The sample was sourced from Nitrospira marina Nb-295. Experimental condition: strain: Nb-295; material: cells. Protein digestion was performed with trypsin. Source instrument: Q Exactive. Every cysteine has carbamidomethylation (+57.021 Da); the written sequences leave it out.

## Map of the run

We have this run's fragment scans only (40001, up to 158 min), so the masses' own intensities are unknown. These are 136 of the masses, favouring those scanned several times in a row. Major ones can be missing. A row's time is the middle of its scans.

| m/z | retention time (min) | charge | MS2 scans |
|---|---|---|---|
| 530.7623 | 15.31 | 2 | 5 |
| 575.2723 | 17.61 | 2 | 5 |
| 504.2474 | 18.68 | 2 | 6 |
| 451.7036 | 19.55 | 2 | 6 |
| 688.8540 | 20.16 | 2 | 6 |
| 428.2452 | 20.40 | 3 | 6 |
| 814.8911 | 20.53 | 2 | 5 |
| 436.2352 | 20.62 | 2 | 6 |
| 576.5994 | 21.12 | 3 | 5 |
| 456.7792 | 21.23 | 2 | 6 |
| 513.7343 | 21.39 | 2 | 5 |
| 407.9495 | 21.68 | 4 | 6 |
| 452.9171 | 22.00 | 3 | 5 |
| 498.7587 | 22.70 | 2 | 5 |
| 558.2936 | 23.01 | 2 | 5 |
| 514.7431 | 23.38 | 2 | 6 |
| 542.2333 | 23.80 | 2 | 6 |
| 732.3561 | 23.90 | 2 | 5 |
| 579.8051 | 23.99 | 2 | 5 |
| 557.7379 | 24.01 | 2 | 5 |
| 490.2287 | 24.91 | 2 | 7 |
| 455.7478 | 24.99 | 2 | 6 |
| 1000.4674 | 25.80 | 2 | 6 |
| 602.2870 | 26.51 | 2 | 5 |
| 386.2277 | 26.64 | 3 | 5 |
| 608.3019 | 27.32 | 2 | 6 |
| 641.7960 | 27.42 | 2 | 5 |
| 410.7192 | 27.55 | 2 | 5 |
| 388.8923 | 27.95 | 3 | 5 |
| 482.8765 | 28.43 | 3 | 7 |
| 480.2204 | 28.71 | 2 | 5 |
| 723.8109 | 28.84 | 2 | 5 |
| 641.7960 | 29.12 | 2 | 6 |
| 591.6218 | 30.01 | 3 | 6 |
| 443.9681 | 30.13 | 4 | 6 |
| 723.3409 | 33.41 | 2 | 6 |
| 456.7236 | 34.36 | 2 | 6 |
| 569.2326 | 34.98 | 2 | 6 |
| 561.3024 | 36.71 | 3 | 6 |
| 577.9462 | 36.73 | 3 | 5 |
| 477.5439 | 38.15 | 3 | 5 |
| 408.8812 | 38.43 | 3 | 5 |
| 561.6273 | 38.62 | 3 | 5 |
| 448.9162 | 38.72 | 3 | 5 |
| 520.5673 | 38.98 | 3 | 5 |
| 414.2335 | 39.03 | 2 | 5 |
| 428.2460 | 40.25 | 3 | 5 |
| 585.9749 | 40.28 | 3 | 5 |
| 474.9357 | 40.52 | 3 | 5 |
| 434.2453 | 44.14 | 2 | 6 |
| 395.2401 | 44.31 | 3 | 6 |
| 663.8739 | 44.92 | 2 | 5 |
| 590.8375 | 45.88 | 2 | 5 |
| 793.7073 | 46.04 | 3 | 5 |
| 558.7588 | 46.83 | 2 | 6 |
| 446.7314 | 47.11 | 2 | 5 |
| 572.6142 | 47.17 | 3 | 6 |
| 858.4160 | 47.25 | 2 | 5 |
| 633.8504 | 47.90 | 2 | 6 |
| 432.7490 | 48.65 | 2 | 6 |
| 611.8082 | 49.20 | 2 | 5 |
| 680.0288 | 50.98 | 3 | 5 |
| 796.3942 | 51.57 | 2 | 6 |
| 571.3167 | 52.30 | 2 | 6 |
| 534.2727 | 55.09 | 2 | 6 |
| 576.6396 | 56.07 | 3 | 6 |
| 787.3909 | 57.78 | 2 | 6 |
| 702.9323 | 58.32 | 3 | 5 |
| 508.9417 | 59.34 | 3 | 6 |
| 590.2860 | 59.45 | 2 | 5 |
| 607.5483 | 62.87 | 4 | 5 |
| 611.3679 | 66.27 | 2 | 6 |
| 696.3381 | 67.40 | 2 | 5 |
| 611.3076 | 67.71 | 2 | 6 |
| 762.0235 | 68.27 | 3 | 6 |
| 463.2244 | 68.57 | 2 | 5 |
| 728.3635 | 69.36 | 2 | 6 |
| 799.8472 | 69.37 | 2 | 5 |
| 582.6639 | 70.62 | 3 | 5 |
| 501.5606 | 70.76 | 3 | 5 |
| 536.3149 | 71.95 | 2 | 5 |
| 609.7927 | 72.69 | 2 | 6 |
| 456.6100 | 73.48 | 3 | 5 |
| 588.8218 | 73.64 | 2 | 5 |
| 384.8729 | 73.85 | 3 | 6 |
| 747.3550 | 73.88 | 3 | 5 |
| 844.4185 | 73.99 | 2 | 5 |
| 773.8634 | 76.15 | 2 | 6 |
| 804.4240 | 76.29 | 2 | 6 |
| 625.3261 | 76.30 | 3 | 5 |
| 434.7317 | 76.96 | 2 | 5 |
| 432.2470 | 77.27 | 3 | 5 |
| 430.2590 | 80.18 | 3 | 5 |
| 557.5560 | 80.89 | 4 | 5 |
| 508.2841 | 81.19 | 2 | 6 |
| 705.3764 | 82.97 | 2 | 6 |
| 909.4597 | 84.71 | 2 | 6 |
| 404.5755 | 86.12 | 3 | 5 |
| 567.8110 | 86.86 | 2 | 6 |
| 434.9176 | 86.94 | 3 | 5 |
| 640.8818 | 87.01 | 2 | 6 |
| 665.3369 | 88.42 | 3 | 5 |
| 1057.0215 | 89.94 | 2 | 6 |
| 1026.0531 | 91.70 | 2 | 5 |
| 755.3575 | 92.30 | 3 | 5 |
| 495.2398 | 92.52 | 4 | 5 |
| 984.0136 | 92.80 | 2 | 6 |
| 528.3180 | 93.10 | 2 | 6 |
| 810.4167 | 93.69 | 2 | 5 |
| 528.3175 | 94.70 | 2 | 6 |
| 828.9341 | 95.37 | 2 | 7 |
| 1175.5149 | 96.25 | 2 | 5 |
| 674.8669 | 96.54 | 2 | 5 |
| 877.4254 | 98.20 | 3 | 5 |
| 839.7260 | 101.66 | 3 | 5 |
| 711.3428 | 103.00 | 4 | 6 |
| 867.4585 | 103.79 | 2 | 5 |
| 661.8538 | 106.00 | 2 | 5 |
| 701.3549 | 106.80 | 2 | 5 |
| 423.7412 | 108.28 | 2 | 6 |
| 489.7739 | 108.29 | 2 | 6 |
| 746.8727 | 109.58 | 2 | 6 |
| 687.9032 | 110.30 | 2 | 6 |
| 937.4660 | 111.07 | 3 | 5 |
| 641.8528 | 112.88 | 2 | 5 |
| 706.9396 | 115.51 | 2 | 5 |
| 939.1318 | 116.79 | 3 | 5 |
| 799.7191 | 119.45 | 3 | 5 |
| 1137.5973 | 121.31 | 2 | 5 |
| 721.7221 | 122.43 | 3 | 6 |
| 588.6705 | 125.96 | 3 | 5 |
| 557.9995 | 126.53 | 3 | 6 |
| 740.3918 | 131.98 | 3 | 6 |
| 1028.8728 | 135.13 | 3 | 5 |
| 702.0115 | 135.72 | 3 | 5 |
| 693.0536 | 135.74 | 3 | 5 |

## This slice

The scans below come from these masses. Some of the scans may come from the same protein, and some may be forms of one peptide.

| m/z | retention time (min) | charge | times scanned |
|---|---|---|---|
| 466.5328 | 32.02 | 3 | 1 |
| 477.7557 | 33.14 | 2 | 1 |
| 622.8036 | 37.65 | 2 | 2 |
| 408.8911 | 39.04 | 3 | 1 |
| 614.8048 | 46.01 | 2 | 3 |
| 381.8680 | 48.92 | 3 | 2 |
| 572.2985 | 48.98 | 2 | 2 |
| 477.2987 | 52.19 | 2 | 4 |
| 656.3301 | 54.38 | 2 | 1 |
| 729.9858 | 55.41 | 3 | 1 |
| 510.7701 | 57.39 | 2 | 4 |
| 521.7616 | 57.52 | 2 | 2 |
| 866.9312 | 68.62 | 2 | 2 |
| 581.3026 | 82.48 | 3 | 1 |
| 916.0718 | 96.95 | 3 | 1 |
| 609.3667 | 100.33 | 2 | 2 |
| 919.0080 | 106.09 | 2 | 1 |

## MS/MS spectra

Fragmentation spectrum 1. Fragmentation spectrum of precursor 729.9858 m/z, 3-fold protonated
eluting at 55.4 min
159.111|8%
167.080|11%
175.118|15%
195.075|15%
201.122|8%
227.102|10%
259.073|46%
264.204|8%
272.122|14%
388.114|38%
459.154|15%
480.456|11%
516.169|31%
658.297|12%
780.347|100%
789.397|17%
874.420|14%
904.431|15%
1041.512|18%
Peptide call: [Gln->pyro-Glu]-QM[Oxidation]EAGLPEEYHDEKELDR [near certain]
From: Putative Universal stress protein UspA (Modular protein) (NIDE0562, D8PAS7, Nitrospira defluvii)
Fragment matches: 175.118: y(1), 195.075: b(2)-64, 227.102: internal PE, 259.073: b(2), 388.114: b(3), 459.154: b(4), 516.169: b(5), 658.297: y(10)-18^2, 780.347: y(12)^2, 789.397: y(6), 904.431: y(7)

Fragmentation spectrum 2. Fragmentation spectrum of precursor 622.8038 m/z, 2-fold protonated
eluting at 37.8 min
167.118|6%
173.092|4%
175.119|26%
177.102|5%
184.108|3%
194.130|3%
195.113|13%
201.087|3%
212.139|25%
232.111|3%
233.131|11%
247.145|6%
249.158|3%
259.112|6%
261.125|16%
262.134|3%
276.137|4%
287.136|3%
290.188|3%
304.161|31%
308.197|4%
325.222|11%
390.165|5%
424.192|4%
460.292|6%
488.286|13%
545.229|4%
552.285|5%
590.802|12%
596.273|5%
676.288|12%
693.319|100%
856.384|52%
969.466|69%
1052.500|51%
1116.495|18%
Peptide call: KM[Oxidation]LYPYEER [near certain]
From: Putative Nitrite oxidoreductase, beta subunit (NITMOv2_4027, A0A0K2GHK9, Nitrospira moscoviensis)
Fragment matches: 175.119: y(1), 212.139: b(2)-64, 233.131: internal M[Oxidation]L-28, 259.112: b(2)-17, 261.125: internal M[Oxidation]L, 276.137: b(2), 287.136: y(2)-17, 304.161: y(2), 325.222: b(3)-64, 390.165: internal PYE, 424.192: internal M[Oxidation]LY, 488.286: b(4)-64, 552.285: b(4), 590.802: parent-64^2, 676.288: y(5)-17, 693.319: y(5), 856.384: y(6), 969.466: y(7), 1052.500: y(8)-64, 1116.495: y(8)

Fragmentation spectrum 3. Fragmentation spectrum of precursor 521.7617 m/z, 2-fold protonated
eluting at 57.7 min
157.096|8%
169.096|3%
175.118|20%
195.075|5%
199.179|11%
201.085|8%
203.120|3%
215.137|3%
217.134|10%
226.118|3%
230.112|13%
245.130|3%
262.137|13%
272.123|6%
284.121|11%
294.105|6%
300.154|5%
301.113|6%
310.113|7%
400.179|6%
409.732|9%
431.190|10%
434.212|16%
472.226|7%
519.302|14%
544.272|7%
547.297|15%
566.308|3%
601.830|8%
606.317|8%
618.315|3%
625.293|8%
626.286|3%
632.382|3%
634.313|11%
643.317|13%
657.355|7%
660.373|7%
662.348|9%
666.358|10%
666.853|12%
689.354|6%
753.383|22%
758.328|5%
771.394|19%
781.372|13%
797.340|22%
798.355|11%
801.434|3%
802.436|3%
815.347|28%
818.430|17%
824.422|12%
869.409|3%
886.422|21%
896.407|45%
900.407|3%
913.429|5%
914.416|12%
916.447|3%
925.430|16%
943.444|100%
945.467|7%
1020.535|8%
Peptide call: no peptide assigned

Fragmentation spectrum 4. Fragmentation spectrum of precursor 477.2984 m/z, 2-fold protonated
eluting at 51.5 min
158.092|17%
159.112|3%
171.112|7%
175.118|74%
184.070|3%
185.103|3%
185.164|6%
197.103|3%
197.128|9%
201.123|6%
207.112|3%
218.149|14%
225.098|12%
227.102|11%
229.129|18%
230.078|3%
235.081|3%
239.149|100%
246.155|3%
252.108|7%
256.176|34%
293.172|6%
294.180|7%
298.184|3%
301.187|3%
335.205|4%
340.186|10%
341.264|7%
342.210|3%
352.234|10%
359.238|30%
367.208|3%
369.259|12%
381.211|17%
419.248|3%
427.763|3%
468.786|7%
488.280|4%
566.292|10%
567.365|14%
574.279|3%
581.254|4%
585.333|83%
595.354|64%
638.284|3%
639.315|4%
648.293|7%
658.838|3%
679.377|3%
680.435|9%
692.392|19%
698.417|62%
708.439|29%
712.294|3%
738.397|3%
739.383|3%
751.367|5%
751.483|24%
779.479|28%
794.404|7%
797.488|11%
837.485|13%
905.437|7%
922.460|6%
Peptide call: VRLPEIAR [near certain]
From: Pyruvate:ferredoxin oxidoreductase, beta subunit (porB, A0A0K2G8G1, Nitrospira moscoviensis)
Fragment matches: 158.092: y(1)-17, 175.118: y(1), 227.102: internal PE, 229.129: y(2)-17, 239.149: b(2)-17, 246.155: y(2), 256.176: b(2), 293.172: y(5)^2, 298.184: b(5)^2, 340.186: internal LPE, 341.264: a(3), 342.210: y(3)-17, 352.234: b(3)-17, 359.238: y(3), 369.259: b(3), 419.248: y(7)-17^2, 427.763: y(7)^2, 468.786: parent-17^2, 488.280: y(4), 585.333: y(5), 595.354: b(5), 698.417: y(6), 708.439: b(6), 751.483: a(7), 779.479: b(7), 837.485: y(7)-17

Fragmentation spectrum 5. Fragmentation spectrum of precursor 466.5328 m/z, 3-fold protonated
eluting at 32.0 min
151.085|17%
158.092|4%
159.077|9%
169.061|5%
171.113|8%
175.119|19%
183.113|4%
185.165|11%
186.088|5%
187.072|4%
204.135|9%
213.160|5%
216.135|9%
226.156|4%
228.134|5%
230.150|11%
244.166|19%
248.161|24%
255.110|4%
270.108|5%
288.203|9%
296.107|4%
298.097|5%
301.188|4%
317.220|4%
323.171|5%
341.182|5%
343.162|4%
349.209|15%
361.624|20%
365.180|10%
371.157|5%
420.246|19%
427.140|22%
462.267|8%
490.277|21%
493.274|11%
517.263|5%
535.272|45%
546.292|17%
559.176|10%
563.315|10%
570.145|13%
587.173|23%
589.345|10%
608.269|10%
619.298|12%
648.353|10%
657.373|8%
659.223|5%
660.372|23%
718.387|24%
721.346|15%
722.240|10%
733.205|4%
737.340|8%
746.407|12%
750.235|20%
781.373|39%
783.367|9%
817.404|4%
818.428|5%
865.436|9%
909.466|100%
Peptide call: not identified

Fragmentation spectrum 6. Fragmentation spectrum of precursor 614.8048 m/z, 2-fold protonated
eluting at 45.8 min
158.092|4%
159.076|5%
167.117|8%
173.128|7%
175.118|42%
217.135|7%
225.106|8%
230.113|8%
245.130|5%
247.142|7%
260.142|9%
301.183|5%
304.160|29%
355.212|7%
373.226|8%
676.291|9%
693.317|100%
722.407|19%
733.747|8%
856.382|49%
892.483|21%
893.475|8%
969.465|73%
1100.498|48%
Compared with scan 2, the neutral mass is about 16.00 Da lighter. Recurring here: that scan's y(1), y(2), y(5), y(6) and y(7). Shifted by that mass: that scan's b(2) to 260.142, y(8) to 1100.498.
Peptide call: KMLYPYEER [near certain]
From: Putative Nitrite oxidoreductase, beta subunit (NITMOv2_4027, A0A0K2GHK9, Nitrospira moscoviensis)
Fragment matches: 158.092: y(1)-17, 175.118: y(1), 217.135: internal ML-28, 245.130: internal ML, 260.142: b(2), 304.160: y(2), 355.212: b(3)-18, 373.226: b(3), 676.291: y(5)-17, 693.317: y(5), 856.382: y(6), 969.465: y(7), 1100.498: y(8)

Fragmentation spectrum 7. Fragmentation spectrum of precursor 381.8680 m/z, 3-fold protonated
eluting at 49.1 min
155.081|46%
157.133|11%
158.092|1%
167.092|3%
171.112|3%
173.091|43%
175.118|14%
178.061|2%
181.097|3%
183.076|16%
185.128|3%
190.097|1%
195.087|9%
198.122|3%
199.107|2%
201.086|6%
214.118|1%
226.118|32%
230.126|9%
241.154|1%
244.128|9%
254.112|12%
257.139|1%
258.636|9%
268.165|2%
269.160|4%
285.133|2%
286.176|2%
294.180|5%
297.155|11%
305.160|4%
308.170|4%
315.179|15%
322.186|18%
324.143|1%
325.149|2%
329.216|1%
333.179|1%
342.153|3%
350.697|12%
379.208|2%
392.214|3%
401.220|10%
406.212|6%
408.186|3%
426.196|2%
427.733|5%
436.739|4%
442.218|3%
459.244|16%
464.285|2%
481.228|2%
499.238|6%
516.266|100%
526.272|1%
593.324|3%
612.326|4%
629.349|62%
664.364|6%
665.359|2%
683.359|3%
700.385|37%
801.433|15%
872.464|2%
Peptide call: EAAATALGHFR [near certain]
From: HEAT repeat domain-containing protein (NSPZN2_11467, A0ABM8QUN7, Nitrospira defluvii)
Fragment matches: 157.133: internal AL-28, 158.092: y(1)-17, 167.092: internal GH-28, 171.112: internal LG, 173.091: a(2), 175.118: y(1), 183.076: b(2)-18, 185.128: internal AL, 195.087: internal GH, 201.086: b(2), 214.118: internal AAA, 230.126: y(3)^2, 244.128: a(3), 254.112: b(3)-18, 257.139: internal HF-28, 258.636: y(4)^2, 268.165: internal TAL-18, 285.133: internal HF, 286.176: internal TAL, 305.160: y(2)-17, 308.170: internal LGH, 315.179: y(5)^2, 322.186: y(2), 325.149: b(4)-18, 342.153: internal GHF, 350.697: y(6)^2, 379.208: internal ALGH, 392.214: y(7)-18^2, 401.220: y(7)^2, 426.196: b(5)-18, 427.733: y(8)-18^2, 436.739: y(8)^2, 442.218: y(3)-17, 459.244: y(3), 499.238: y(4)-17, 516.266: y(4), 612.326: y(5)-17, 629.349: y(5), 683.359: y(6)-17, 700.385: y(6), 801.433: y(7), 872.464: y(8)

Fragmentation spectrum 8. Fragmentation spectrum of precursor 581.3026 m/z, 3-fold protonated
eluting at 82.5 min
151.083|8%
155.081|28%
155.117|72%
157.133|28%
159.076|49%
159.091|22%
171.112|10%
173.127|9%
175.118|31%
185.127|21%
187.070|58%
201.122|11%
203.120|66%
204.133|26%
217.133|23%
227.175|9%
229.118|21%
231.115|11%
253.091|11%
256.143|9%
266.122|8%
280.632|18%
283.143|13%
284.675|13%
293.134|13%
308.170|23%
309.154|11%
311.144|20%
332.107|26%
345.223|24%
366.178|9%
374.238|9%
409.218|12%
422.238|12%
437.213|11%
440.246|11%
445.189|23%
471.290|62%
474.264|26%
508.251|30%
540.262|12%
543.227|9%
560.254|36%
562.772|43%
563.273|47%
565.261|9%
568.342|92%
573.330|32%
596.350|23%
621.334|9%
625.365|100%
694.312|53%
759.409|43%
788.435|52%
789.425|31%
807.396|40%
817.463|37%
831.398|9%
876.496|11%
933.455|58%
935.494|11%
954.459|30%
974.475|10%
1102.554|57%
Peptide call: GEALDHAIFYGPPGLGK [near certain]
From: a variant or close relative of Holliday junction branch migration complex subunit RuvB (ruvB, A0A0K2G7E4, Nitrospira moscoviensis)
Fragment matches: 159.076: a(2), 187.070: b(2), 204.133: y(2), 284.675: y(6)^2, 309.154: internal GPPG, 366.178: internal LDH, 374.238: y(4), 422.238: internal PPGLG, 437.213: internal ALDH, 471.290: y(5), 568.342: y(6), 625.365: y(7), 694.312: b(7), 807.396: b(8), 935.494: y(9), 954.459: b(9)

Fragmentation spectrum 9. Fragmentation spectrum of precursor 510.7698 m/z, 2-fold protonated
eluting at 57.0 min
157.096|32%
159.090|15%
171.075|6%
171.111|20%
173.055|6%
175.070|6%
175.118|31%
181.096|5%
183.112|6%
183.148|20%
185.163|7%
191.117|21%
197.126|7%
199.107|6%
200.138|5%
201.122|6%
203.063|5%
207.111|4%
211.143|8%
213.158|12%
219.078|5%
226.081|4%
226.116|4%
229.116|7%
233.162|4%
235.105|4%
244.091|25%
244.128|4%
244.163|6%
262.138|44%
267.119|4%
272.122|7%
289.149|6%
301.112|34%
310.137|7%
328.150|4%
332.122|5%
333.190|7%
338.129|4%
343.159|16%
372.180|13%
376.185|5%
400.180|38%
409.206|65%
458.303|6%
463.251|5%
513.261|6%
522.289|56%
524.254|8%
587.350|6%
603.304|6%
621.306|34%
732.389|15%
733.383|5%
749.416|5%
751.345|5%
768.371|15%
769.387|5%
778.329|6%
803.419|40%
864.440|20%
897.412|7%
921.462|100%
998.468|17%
Peptide call: VGDQVLFDK [near certain]
From: Co-chaperonin GroES (groS, A0A0K2GAU8, Nitrospira moscoviensis)
Fragment matches: 157.096: b(2), 173.055: internal GD, 185.163: internal VL-28, 213.158: internal VL, 244.091: internal DQ, 244.128: a(3), 262.138: y(2), 272.122: b(3), 301.112: internal GDQ, 343.159: internal DQV, 376.185: internal LFD, 400.180: b(4), 409.206: y(3), 522.289: y(4), 732.389: y(6)-17, 749.416: y(6), 864.440: y(7), 921.462: y(8)

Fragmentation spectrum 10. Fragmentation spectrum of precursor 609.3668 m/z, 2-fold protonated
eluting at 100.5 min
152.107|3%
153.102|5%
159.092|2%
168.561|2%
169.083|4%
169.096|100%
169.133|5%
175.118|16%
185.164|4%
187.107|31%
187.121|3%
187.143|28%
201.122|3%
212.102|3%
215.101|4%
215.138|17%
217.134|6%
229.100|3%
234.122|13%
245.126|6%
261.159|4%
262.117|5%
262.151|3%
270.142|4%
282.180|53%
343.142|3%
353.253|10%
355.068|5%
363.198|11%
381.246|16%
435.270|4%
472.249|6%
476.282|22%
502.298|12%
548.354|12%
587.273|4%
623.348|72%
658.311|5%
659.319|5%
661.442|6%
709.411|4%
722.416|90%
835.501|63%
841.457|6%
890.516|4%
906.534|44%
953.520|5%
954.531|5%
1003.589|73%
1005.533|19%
Peptide call: LTPAIVFLTSR [near certain]
From: Putative Helicase (C-terminal) (NITMOv2_2415, A0A0K2GCZ6, Nitrospira moscoviensis)
Fragment matches: 169.096: internal PA, 175.118: y(1), 187.143: a(2), 215.138: b(2), 245.126: y(2)-17, 261.159: internal FL, 262.151: y(2), 270.142: internal TPA, 282.180: internal PAI, 363.198: y(3), 381.246: internal PAIV, 476.282: y(4), 502.298: y(9)^2, 623.348: y(5), 722.416: y(6), 835.501: y(7), 906.534: y(8), 1003.589: y(9)

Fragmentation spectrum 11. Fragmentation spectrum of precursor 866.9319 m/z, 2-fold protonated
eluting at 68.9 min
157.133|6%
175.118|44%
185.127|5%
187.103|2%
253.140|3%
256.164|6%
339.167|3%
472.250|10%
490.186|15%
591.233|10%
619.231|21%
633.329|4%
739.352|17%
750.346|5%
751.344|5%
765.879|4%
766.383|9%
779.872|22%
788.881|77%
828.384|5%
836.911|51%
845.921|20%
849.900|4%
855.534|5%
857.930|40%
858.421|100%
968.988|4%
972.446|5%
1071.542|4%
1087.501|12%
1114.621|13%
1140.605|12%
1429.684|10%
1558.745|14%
Peptide call: unidentified

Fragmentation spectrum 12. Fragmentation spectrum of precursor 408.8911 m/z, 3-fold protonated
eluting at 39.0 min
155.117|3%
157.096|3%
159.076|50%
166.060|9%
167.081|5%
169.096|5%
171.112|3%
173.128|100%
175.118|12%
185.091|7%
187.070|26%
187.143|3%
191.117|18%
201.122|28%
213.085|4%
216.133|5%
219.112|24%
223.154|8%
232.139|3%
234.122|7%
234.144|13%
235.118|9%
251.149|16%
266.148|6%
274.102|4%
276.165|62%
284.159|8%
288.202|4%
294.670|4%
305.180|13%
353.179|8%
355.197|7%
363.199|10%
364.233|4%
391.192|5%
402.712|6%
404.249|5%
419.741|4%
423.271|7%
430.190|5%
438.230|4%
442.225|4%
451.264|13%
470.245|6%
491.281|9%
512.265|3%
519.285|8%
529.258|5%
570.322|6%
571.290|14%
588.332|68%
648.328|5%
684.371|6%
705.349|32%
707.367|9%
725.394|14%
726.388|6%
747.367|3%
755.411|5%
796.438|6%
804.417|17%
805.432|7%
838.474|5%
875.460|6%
Peptide call: GESLIHPSVASK [near certain]
From: Transcriptional regulatory protein LiaR (liaR, A0A0K2G7I0, Nitrospira moscoviensis)
Fragment matches: 159.076: a(2), 187.070: b(2), 216.133: y(2)-18, 234.144: y(2), 266.148: internal PSV-18, 274.102: b(3), 284.159: internal PSV, 294.670: y(6)^2, 305.180: y(3), 355.197: internal PSVA, 363.199: y(7)^2, 364.233: internal LIH, 404.249: y(4), 419.741: y(8)^2, 442.225: internal PSVAS, 451.264: internal SLIH, 491.281: y(5), 570.322: y(6)-18, 588.332: y(6), 725.394: y(7), 838.474: y(8)

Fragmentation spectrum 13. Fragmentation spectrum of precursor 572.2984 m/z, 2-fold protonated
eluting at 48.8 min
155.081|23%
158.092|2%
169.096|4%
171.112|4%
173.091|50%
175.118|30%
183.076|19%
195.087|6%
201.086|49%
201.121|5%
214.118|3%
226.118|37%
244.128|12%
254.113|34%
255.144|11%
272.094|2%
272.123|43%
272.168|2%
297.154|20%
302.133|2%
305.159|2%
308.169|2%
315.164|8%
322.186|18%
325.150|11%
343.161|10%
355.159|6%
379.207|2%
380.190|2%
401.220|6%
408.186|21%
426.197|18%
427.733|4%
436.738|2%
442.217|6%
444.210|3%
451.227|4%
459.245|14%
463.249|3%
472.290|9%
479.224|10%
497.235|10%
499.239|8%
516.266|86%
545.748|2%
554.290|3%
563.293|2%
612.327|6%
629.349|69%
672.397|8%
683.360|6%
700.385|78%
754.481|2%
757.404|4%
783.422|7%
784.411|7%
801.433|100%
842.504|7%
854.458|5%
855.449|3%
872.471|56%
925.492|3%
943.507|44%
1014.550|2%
Same neutral mass as scan 7, at another charge and at about the same time. Shared peaks include that scan's y(3), y(4), y(5), y(6), y(7), y(7)^2, y(8) and y(8)^2.
Peptide call: EAAATALGHFR [near certain]
From: HEAT repeat domain-containing protein (NSPZN2_11467, A0ABM8QUN7, Nitrospira defluvii)
Fragment matches: 158.092: y(1)-17, 171.112: internal LG, 173.091: a(2), 175.118: y(1), 183.076: b(2)-18, 195.087: internal GH, 201.086: b(2), 214.118: internal AAA, 244.128: a(3), 254.113: b(3)-18, 272.123: b(3), 305.159: y(2)-17, 308.169: internal LGH, 315.164: a(4), 322.186: y(2), 325.150: b(4)-18, 343.161: b(4), 379.207: internal ALGH, 401.220: y(7)^2, 426.197: b(5)-18, 427.733: y(8)-18^2, 436.738: y(8)^2, 442.217: y(3)-17, 444.210: b(5), 459.245: y(3), 463.249: y(9)-18^2, 497.235: b(6)-18, 499.239: y(4)-17, 516.266: y(4), 563.293: parent-18^2, 612.327: y(5)-17, 629.349: y(5), 683.360: y(6)-17, 700.385: y(6), 783.422: y(7)-18, 784.411: y(7)-17, 801.433: y(7), 854.458: y(8)-18, 855.449: y(8)-17, 872.471: y(8), 925.492: y(9)-18, 943.507: y(9), 1014.550: y(10)

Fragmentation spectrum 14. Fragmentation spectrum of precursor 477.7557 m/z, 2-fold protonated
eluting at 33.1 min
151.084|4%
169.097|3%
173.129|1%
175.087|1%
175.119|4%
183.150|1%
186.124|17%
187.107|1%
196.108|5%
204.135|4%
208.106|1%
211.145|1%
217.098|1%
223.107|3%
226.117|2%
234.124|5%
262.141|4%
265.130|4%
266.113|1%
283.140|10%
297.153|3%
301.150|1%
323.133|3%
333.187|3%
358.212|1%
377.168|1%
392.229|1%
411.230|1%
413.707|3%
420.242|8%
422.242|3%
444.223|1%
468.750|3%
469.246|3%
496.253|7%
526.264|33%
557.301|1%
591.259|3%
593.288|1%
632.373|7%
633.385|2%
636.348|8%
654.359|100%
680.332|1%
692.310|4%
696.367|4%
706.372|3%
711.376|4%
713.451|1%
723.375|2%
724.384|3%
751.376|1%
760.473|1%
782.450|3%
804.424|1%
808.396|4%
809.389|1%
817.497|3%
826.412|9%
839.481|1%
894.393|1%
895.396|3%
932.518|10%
Peptide call: unknown

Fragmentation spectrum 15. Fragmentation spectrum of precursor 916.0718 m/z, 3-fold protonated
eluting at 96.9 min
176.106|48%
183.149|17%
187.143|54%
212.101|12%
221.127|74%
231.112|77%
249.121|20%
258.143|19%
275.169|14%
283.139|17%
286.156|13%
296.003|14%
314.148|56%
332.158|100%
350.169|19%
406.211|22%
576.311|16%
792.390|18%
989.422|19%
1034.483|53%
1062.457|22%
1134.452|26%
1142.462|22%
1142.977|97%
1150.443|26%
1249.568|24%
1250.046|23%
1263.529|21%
Peptide call: FTTICFDNELYANTGGQESGLMQK with a sodium ion in place of a proton (+21.982 Da); the site is not settled [toss-up]
From: Pyruvate:ferredoxin oxidoreductase, beta subunit (porB, A0A0K2G8G1, Nitrospira moscoviensis), if the peptide is right
Fragment matches: 221.127: a(2), 231.112: b(2)-18, 249.121: b(2), 258.143: y(2)-17, 275.169: y(2), 332.158: b(3)-18, 350.169: b(3), 406.211: y(3), 576.311: y(5), 792.390: y(7), 1034.483: y(10), 1062.457: y(19)^2, 1142.462: y(20)^2, 1150.443: b(9), 1249.568: y(12), 1263.529: b(10)

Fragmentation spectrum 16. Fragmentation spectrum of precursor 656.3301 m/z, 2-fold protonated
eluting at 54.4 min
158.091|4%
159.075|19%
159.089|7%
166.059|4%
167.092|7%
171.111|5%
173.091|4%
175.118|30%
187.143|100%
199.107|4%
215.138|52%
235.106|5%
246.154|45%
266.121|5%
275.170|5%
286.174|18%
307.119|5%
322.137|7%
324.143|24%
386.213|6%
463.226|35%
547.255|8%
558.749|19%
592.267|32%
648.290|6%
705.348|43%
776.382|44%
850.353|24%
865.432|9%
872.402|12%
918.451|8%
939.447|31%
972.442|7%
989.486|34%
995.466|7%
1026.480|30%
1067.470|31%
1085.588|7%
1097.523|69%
Peptide call: TLASYAIEGGSSR [near certain]
From: Uroporphyrinogen decarboxylase (hemE, A0ABM8QBV2, Nitrospira defluvii)
Fragment matches: 158.091: y(1)-17, 159.075: internal AS, 175.118: y(1), 187.143: a(2), 215.138: b(2), 235.106: internal YA, 286.174: b(3), 322.137: internal ASY, 463.226: y(5), 592.267: y(6), 705.348: y(7), 776.382: y(8), 939.447: y(9), 1026.480: y(10), 1097.523: y(11)

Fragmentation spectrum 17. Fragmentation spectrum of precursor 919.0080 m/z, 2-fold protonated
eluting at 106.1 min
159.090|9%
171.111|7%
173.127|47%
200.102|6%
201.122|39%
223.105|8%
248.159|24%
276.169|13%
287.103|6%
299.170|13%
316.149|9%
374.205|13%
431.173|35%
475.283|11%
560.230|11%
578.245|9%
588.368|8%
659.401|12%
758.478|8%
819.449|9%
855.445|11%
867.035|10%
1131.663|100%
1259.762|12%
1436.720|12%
Peptide call: TVDDFKPYLVALNLTK [near certain]
From: Radical SAM superfamily protein, putative Coenzyme PQQ synthesis protein E (NIDE0561, D8PAS6, Nitrospira defluvii)
Fragment matches: 171.111: internal VA, 173.127: a(2), 201.122: b(2), 248.159: y(2), 276.169: internal FK, 299.170: internal ALN, 316.149: b(3), 374.205: internal PYL, 431.173: b(4), 475.283: y(4), 560.230: b(5)-18, 578.245: b(5), 588.368: y(5), 659.401: y(6), 758.478: y(7), 1131.663: y(10), 1259.762: y(11)

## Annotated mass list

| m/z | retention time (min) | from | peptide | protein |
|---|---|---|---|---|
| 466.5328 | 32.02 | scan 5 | unlabelled | - |
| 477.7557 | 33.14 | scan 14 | unlabelled | - |
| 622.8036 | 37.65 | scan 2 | KM[Oxidation]LYPYEER | Putative Nitrite oxidoreductase, beta subunit (A0A0K2GHK9) |
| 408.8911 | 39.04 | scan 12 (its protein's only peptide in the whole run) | GESLIHPSVASK | liaR (rests on one peptide) |
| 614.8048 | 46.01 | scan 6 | KMLYPYEER | Putative Nitrite oxidoreductase, beta subunit (A0A0K2GHK9) |
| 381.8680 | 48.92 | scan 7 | EAAATALGHFR | HEAT repeat domain-containing protein (A0ABM8QUN7) |
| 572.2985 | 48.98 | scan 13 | EAAATALGHFR | HEAT repeat domain-containing protein (A0ABM8QUN7) |
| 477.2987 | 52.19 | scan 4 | VRLPEIAR | porB |
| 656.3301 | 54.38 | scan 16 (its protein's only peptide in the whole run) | TLASYAIEGGSSR | hemE (rests on one peptide) |
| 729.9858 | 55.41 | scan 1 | [Gln->pyro-Glu]-QM[Oxidation]EAGLPEEYHDEKELDR | Putative Universal stress protein UspA (Modular protein) (D8PAS7) |
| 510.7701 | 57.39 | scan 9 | VGDQVLFDK | groS |
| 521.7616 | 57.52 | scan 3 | unlabelled | - |
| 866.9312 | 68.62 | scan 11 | unlabelled | - |
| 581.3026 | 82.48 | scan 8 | GEALDHAIFYGPPGLGK | a variant or close relative of ruvB |
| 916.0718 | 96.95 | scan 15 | FTTICFDNELYANTGGQESGLMQK and a sodium ion in place of a proton (+21.982 Da), position not fixed by the fragments (only a guess) | porB, if the peptide is right |
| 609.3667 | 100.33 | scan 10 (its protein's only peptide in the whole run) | LTPAIVFLTSR | Putative Helicase (C-terminal) (A0A0K2GCZ6) (rests on one peptide) |
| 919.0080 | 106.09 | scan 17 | TVDDFKPYLVALNLTK | Radical SAM superfamily protein, putative Coenzyme PQQ synthesis protein E (D8PAS6) |